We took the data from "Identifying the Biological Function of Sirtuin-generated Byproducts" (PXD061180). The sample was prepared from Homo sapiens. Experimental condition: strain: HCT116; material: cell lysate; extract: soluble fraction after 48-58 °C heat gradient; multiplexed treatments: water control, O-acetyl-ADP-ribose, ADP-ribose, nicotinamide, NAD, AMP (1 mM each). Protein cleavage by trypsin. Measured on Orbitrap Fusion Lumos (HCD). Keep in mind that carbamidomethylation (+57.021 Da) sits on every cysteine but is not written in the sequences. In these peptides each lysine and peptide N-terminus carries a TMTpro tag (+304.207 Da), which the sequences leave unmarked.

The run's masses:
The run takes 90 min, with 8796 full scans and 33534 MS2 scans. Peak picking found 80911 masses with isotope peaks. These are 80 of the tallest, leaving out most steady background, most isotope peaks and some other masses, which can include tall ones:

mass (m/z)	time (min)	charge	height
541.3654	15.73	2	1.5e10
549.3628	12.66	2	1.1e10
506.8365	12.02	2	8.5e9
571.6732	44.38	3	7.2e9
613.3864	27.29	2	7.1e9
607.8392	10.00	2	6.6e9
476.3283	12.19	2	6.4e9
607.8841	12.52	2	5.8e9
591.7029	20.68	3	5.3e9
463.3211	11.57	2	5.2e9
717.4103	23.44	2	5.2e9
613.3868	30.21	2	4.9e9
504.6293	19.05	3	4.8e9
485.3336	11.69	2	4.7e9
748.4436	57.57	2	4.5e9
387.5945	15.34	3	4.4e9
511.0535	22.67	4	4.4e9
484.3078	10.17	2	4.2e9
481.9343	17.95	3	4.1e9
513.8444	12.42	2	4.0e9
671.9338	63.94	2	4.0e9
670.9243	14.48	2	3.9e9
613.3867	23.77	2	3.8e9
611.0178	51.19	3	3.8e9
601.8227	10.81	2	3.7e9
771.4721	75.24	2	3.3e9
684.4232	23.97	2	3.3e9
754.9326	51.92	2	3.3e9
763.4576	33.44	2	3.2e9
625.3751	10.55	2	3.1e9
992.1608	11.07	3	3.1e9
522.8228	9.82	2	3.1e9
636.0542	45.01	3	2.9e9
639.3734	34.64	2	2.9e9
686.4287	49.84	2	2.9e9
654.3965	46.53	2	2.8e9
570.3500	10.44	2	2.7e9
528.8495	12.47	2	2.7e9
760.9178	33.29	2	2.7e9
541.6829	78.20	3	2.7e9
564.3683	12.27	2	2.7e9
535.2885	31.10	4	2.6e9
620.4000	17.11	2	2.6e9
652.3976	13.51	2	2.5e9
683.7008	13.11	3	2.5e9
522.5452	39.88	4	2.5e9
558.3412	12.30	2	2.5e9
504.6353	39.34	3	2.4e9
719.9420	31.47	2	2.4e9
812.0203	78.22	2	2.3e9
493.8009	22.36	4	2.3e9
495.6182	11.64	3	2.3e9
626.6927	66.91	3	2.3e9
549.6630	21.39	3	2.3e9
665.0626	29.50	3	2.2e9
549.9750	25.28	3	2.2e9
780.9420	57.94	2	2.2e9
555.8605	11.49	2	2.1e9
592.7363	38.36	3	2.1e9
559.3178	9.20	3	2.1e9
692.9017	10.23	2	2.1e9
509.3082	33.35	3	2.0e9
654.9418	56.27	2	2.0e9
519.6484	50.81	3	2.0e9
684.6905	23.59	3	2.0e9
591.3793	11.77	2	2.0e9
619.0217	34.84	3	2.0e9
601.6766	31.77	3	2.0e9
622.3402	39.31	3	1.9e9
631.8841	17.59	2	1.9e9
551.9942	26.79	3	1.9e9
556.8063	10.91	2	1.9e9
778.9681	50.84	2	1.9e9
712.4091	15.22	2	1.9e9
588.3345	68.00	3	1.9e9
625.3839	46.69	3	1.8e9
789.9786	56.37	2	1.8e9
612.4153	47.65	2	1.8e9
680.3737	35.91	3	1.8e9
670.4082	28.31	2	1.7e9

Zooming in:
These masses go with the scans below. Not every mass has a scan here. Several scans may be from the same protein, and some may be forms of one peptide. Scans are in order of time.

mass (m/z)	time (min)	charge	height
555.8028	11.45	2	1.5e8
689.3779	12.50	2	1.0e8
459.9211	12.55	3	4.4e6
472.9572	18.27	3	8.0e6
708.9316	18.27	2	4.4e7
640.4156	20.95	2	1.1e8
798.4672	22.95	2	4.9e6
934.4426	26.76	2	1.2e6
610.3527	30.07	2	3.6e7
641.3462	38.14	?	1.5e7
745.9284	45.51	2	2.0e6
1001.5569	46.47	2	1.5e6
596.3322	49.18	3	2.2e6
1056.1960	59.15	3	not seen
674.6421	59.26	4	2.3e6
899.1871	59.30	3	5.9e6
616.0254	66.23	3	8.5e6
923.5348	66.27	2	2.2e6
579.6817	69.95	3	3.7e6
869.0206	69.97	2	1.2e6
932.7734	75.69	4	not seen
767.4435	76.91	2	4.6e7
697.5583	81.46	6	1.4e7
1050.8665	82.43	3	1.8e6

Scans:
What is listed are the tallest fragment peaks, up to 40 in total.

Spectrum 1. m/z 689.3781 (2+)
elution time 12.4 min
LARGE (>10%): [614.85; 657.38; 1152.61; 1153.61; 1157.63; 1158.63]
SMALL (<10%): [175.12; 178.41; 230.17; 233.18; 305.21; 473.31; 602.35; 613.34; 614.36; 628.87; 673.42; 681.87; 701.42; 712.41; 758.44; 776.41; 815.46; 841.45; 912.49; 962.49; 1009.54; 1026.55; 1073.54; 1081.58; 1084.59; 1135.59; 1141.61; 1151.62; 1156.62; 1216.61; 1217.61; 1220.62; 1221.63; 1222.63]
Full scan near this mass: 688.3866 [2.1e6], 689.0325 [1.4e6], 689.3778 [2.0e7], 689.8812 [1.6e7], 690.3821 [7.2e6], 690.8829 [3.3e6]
Fragment assignments:
y1 175.12
intact tag 305.21
b2 473.31
b3 602.35
y6-CH4SO 613.34
p-CH4SO^2 657.38
a4 673.42
b4 701.42
y7-CH4SO 712.41
b5 758.44
y7 776.41
b6 815.46
y8-CH4SO 841.45
y9-CH4SO 912.49
b7 962.49
b8-CH4SO 1026.55
Proposed peptide: PAEVGGM[Oxidation]QLR (highly likely)
From: Deoxyuridine 5'-triphosphate nucleotidohydrolase, mitochondrial (DUT, P33316)

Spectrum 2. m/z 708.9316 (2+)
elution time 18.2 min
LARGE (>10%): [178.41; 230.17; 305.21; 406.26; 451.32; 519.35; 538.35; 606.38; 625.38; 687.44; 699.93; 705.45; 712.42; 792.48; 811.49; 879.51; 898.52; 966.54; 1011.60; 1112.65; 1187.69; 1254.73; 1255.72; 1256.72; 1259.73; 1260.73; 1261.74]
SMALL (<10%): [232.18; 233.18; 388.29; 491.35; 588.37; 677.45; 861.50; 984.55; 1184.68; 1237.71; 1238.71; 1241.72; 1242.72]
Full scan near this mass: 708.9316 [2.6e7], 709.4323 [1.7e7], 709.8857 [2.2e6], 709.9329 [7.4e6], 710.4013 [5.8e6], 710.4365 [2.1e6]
Fragment assignments:
intact tag 305.21
b1 406.26
y1 451.32
a2 491.35
b2 519.35
y2 538.35
b3-H2O 588.37
b3 606.38
y3 625.38
a4 677.45
b4-H2O 687.44
p-H2O^2 699.93
b4 705.45
y4 712.42
b5 792.48
y5 811.49
b6-H2O 861.50
b6 879.51
y6 898.52
b7 966.54
y7 1011.60
Proposed peptide: TISVSSSK (almost certain)
From: Formin-binding protein 4 (FNBP4, Q8N3X1)

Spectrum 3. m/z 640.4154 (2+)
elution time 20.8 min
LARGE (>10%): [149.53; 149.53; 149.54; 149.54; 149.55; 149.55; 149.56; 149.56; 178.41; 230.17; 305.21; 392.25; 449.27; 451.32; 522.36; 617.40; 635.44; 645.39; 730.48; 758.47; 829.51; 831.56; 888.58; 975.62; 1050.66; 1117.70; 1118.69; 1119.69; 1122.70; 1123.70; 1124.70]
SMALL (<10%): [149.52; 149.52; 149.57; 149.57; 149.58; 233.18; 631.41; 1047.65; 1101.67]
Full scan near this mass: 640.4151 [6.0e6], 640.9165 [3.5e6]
Fragment assignments:
intact tag 305.21
b1 392.25
b2 449.27
y1 451.32
y2 522.36
a4 617.40
p-H2O^2 631.41
y3 635.44
b4 645.39
a5 730.48
b5 758.47
b6 829.51
y5 831.56
y6 888.58
Proposed peptide: SGPVIAK (almost certain)
From: Formin-binding protein 4 (FNBP4, Q8N3X1)

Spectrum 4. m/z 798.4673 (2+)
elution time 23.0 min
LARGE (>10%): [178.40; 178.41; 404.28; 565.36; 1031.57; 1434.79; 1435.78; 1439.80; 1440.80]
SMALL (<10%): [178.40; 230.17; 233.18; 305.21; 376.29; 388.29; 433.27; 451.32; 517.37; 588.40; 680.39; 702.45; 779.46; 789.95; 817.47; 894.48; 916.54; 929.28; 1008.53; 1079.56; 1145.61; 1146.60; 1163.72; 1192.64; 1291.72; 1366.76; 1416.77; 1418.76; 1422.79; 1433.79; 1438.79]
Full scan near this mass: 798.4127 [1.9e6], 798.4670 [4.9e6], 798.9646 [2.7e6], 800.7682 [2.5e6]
Fragment assignments:
intact tag 305.21
a1 376.29
b1 404.28
y1 451.32
b2 517.37
y2 565.36
b3 588.40
y3 680.39
b4 702.45
y4 779.46
p-NH3^2 789.95
b5 817.47
y5 894.48
b6 916.54
y6 1008.53
b7 1031.57
y7 1079.56
b8 1145.61
y8 1192.64
Proposed peptide: VIANDVDNK (almost certain)
From: RNA cytosine C(5)-methyltransferase NSUN2 (NSUN2, Q08J23)

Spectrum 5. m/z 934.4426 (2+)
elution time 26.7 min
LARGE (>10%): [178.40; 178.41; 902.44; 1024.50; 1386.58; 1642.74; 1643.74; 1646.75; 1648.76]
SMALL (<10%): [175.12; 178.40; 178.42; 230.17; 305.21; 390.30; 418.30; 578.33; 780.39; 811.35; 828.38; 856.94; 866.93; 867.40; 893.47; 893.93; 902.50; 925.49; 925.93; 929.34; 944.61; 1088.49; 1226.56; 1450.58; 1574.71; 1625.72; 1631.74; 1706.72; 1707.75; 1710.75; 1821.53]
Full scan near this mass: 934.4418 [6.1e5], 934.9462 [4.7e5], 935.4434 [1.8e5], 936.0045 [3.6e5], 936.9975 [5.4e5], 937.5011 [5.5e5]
Fragment assignments:
y1 175.12
intact tag 305.21
a1 390.30
b1 418.30
b2 578.33
b4 780.39
y6-NH3 811.35
y6 828.38
b5 893.47
p-CH4SO^2 902.44
p-NH3^2 925.93
y8-CH4SO 1024.50
y8 1088.49
y10-CH4SO 1226.56
y11-CH4SO 1386.58
y11 1450.58
Proposed peptide: LCSDLM[Oxidation]NCLHER (highly likely)
From: Protein kinase C and casein kinase substrate in neurons protein 2 (PACSIN2, Q9UNF0)

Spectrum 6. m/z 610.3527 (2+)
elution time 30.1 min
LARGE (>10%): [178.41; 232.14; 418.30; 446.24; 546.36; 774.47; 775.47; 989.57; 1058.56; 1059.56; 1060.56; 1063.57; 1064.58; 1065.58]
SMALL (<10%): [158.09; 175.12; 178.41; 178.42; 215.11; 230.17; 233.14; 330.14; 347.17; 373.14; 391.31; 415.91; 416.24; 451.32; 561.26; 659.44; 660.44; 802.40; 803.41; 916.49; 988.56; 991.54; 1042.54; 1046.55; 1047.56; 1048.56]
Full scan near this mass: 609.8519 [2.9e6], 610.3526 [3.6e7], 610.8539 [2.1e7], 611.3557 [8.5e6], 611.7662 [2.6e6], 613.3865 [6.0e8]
Fragment assignments:
y1-NH3 158.09
y1 175.12
y2-NH3 215.11
y2 232.14
y3-NH3 330.14
y3 347.17
b1 418.30
y4 446.24
b2 546.36
y5 561.26
b3 659.44
b4 774.47
y7 802.40
b6 988.56
Proposed peptide: LQIDVDGR (almost certain)
From: RNA cytosine C(5)-methyltransferase NSUN2 (NSUN2, Q08J23)

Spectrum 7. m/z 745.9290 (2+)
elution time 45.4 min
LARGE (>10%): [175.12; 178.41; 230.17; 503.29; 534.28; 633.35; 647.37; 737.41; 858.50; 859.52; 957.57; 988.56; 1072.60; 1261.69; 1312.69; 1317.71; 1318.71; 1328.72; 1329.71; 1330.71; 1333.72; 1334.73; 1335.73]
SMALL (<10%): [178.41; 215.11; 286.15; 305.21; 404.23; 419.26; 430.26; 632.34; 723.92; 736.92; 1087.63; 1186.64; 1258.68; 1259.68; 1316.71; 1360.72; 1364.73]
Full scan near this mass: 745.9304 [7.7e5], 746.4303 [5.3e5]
Fragment assignments:
y1 175.12
y2-NH3 215.11
y3-NH3 286.15
intact tag 305.21
y4 404.23
b1 419.26
y5 503.29
b2 534.28
y6 632.34
b3 633.35
p-H2O^2 736.92
p-NH3^2 737.41
y8 858.50
b5 859.52
y9 957.57
b6 988.56
y10 1072.60
b7 1087.63
Proposed peptide: NDVILEVTAGR (almost certain)
From: Peptide chain release factor 1, mitochondrial (MTRF1, O75570)

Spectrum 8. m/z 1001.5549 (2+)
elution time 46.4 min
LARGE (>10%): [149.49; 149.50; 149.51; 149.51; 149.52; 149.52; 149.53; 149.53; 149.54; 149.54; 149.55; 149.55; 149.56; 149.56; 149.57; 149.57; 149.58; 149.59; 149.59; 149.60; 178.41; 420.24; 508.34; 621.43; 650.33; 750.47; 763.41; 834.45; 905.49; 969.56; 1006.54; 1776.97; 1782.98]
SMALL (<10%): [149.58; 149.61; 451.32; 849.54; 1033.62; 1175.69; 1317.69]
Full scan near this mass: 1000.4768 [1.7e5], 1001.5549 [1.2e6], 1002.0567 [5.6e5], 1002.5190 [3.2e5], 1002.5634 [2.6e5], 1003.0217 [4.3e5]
Fragment assignments:
b1 420.24
y1 451.32
y2 508.34
y3 621.43
b3 650.33
y4 750.47
b4 763.41
b5 834.45
y5 849.54
b6 905.49
p-CH4SO^2 969.56
b7 1006.54
y7-CH4SO 1033.62
y9-CH4SO 1175.69
b10-CH4SO 1317.69
Proposed peptide: DTELAATM[Oxidation]VELGK (almost certain)
From: PDZ domain-containing protein GIPC1 (GIPC1, O14908)

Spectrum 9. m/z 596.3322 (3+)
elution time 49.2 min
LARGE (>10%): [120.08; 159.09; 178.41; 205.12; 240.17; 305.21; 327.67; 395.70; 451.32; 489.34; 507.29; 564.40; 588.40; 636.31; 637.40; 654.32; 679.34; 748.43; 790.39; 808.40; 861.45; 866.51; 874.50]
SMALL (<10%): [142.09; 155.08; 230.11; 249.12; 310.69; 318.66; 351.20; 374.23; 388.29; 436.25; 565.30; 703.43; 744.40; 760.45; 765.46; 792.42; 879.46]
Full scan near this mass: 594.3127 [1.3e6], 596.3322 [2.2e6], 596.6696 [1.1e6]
Fragment assignments:
int PG 155.08
immonium W 159.09
int TQ 230.11
intact tag 305.21
y2-NH3^2 310.69
y1 451.32
b1 507.29
b2-H2O 636.31
y2 637.40
b2 654.32
b4-CH4SO 744.40
y3-NH3 748.43
y3 765.46
b4-H2O 790.39
b4 808.40
y4 866.51
Proposed peptide: W[Oxidation]M[Oxidation]PGITQWK (highly likely)
From: RNA cytosine C(5)-methyltransferase NSUN2 (NSUN2, Q08J23)

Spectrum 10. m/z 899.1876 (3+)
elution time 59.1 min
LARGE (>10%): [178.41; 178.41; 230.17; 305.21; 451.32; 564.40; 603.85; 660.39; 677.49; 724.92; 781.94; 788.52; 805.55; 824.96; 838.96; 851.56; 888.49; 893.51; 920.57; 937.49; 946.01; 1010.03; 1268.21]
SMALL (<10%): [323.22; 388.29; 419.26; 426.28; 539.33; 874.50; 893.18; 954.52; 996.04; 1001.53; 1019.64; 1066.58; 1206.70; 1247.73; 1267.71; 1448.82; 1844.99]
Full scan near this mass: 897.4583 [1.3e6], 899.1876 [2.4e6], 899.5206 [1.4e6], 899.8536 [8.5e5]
Fragment assignments:
intact tag 305.21
b1 419.26
b2^2 426.28
y1 451.32
b4^2 539.33
y2 564.40
b5^2 603.85
b6^2 660.39
y3 677.49
b7^2 724.92
b8^2 781.94
y4-NH3 788.52
y4 805.55
b9^2 838.96
b2 851.56
b10^2 888.49
p-H2O^3 893.18
p-NH3^3 893.51
y5 920.57
b11-NH3^2 937.49
b11^2 946.01
b12-NH3^2 1001.53
b12^2 1010.03
y6 1019.64
b13^2 1066.58
b5 1206.70
y8 1247.73
b7 1448.82
y13 1844.99
Proposed peptide: NKPEELENNVDQILK (almost certain)
From: Adenylate kinase isoenzyme 6 (AK6, Q9Y3D8)

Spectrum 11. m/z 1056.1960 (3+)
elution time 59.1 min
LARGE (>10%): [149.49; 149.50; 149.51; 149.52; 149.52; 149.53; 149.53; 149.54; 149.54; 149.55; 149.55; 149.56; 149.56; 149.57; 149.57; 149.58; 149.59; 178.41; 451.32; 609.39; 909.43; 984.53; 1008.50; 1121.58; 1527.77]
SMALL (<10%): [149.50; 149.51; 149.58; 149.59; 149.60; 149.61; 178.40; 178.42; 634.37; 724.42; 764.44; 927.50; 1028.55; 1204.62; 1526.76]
Fragment assignments:
y1 451.32
y3 609.39
b3 634.37
y4 724.42
b5 909.43
y6 984.53
b6 1008.50
b7 1121.58
b8-H2O 1204.62
y12 1526.76
y12 iso1 1527.77
Proposed peptide: TIDCDVITLM[Oxidation]GTPSGTAEPYDGTK (highly likely)
From: BSD domain-containing protein 1 (BSDC1, Q9NW68)

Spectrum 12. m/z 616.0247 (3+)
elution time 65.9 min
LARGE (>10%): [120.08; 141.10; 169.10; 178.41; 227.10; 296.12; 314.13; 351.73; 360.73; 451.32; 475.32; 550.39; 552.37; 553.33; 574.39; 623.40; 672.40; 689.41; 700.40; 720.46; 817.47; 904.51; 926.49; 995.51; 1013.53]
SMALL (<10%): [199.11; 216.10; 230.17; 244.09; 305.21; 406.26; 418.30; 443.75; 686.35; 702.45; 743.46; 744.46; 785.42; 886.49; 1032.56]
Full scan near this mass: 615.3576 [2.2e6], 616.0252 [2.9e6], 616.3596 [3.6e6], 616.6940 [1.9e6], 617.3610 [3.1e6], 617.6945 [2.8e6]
Fragment assignments:
immonium F 120.08
int PA-CO 141.10
int PA 169.10
int PE-CO 199.11
int PE 227.10
int PES-H2O 296.12
intact tag 305.21
int PES 314.13
y4-H2O^2 351.73
y4^2 360.73
b1 406.26
y1 451.32
y2 552.37
b2 553.33
y3 623.40
a3 672.40
b3 700.40
y4-H2O 702.45
y4 720.46
b5 926.49
b6-H2O 995.51
b6 1013.53
Proposed peptide: TFFPESLPATK (almost certain)
From: Dynamin-binding protein (DNMBP, Q6XZF7)

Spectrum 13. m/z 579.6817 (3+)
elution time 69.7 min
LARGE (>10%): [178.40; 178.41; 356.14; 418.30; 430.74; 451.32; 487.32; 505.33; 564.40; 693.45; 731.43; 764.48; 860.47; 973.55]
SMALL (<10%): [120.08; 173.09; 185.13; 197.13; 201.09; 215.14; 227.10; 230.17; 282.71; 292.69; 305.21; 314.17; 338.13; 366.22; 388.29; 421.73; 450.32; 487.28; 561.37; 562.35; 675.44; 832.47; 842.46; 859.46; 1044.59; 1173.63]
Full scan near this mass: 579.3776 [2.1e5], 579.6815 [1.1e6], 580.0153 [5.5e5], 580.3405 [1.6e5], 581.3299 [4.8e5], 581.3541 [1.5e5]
Fragment assignments:
int AE-CO 173.09
int LA 185.13
int AE 201.09
int PE 227.10
y2^2 282.71
intact tag 305.21
int ELA 314.17
int PEE-H2O 338.13
int PEE 356.14
b1 418.30
y1 451.32
b2-H2O 487.32
b2 505.33
y2 564.40
y3-H2O 675.44
y3 693.45
b4 731.43
y4 764.48
a5 832.47
b5-H2O 842.46
b5 860.47
b6 973.55
b7 1044.59
b8 1173.63
Proposed peptide: LSPEELAELK (almost certain)
From: tRNA (uracil-5-)-methyltransferase homolog A (TRMT2A, Q8IZ69)

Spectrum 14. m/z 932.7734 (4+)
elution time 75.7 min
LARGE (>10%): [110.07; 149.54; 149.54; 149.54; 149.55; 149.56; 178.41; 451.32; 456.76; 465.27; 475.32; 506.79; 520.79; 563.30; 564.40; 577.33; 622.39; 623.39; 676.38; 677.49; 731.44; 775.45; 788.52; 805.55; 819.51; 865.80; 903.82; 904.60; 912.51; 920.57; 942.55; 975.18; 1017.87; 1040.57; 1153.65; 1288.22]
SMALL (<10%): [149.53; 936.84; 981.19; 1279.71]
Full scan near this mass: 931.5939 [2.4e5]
Against scan 10, the neutral mass is about 1032.52 Da heavier. Recurring here: scan 10's y1, y2, y3, y4 and y5. Moved by the same mass, divided by the ion's charge: that scan's b2^2 to 942.55 (b11^2 here).
Fragment assignments:
immonium H 110.07
y1 451.32
b5^2 456.76
b6^2 520.79
b2 563.30
y2 564.40
b7^2 577.33
b3 676.38
y3 677.49
int PSNK 731.44
b4 775.45
y4-NH3 788.52
y4 805.55
b17^3 865.80
b18^3 903.82
b5 912.51
y5 920.57
b19^3 936.84
b11^2 942.55
b20^3 975.18
b21^3 1017.87
b6 1040.57
b7 1153.65
y17-NH3^2 1279.71
y17^2 1288.22
Proposed peptide: EEIVHQLPSNKPEELENNVDQILK (almost certain)
From: Adenylate kinase isoenzyme 6 (AK6, Q9Y3D8)

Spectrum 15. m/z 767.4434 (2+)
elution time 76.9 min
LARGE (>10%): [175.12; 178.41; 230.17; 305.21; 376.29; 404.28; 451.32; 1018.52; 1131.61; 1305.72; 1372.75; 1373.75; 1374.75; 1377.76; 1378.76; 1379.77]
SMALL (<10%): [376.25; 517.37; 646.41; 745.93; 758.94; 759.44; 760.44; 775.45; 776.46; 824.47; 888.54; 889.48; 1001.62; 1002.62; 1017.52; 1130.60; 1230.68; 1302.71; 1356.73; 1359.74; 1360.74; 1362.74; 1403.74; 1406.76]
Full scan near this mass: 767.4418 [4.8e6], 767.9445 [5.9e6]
Fragment assignments:
y1 175.12
intact tag 305.21
a1 376.29
b1 404.28
b2 517.37
b3 646.41
y6 759.44
b4 775.45
b5 888.54
b6 1001.62
y8 1017.52
y9 1130.60
Proposed peptide: VIEELLQTER (almost certain)
From: Dynamin-binding protein (DNMBP, Q6XZF7)

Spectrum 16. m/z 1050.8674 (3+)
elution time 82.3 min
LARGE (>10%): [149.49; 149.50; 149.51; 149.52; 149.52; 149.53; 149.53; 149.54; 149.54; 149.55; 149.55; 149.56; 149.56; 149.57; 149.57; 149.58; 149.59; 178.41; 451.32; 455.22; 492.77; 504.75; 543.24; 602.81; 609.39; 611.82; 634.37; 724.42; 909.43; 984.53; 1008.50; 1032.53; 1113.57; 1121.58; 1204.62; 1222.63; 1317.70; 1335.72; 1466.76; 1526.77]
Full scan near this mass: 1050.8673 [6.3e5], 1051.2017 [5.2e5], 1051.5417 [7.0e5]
Compared with scan 11, the neutral mass is about 15.99 Da lighter. Recurring here: that scan's b5, b6, b7, y1, y3, y4, y6 and y12.
Fragment assignments:
y1 451.32
y6^2 492.77
int PSGTAE 543.24
y3 609.39
b3 634.37
y4 724.42
b5 909.43
y6 984.53
b6 1008.50
y7 1113.57
b7 1121.58
b8-H2O 1204.62
b8 1222.63
b9-H2O 1317.70
b9 1335.72
b10 1466.76
y12 1526.77
Proposed peptide: TIDCDVITLMGTPSGTAEPYDGTK (almost certain)
From: BSD domain-containing protein 1 (BSDC1, Q9NW68)

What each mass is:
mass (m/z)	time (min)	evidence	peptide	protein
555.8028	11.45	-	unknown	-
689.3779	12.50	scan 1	PAEVGGM[Oxidation]QLR	DUT
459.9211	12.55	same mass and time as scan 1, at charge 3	PAEVGGM[Oxidation]QLR	DUT
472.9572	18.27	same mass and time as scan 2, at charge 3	TISVSSSK	FNBP4
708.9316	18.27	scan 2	TISVSSSK	FNBP4
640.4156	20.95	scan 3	SGPVIAK	FNBP4
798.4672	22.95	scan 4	VIANDVDNK	NSUN2
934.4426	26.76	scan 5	LCSDLM[Oxidation]NCLHER	PACSIN2
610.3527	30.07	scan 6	LQIDVDGR	NSUN2
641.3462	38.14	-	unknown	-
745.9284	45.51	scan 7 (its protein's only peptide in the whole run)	NDVILEVTAGR	MTRF1 (rests on one peptide)
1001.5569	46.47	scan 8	DTELAATM[Oxidation]VELGK	GIPC1
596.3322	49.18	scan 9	W[Oxidation]M[Oxidation]PGITQWK	NSUN2
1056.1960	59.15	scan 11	TIDCDVITLM[Oxidation]GTPSGTAEPYDGTK	BSDC1
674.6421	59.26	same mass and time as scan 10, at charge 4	NKPEELENNVDQILK	AK6
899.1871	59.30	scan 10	NKPEELENNVDQILK	AK6
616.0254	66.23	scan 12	TFFPESLPATK	DNMBP
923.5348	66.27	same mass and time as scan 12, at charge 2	TFFPESLPATK	DNMBP
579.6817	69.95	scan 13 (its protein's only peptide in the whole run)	LSPEELAELK	TRMT2A (rests on one peptide)
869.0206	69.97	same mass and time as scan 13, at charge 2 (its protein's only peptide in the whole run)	LSPEELAELK	TRMT2A (rests on one peptide)
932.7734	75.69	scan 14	EEIVHQLPSNKPEELENNVDQILK	AK6
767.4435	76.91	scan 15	VIEELLQTER	DNMBP
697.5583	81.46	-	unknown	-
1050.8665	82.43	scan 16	TIDCDVITLMGTPSGTAEPYDGTK	BSDC1

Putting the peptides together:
- Scans 2 and 3: 2 peptides of Formin-binding protein 4 (FNBP4, Q8N3X1). These scans cover residues 283-297 of its 1017 residues.
- Scans 4, 6 and 9: 3 peptides of RNA cytosine C(5)-methyltransferase NSUN2 (NSUN2, Q08J23). These scans cover residues 211-219, 249-256 and 357-365 of its 767 residues.
- Scans 10 and 14: 2 peptides of Adenylate kinase isoenzyme 6 (AK6, Q9Y3D8). These scans cover residues 138-161 of its 172 residues.
- Scans 12 and 15: 2 peptides of Dynamin-binding protein (DNMBP, Q6XZF7). These scans cover residues 788-797 and 1236-1246 of its 1577 residues.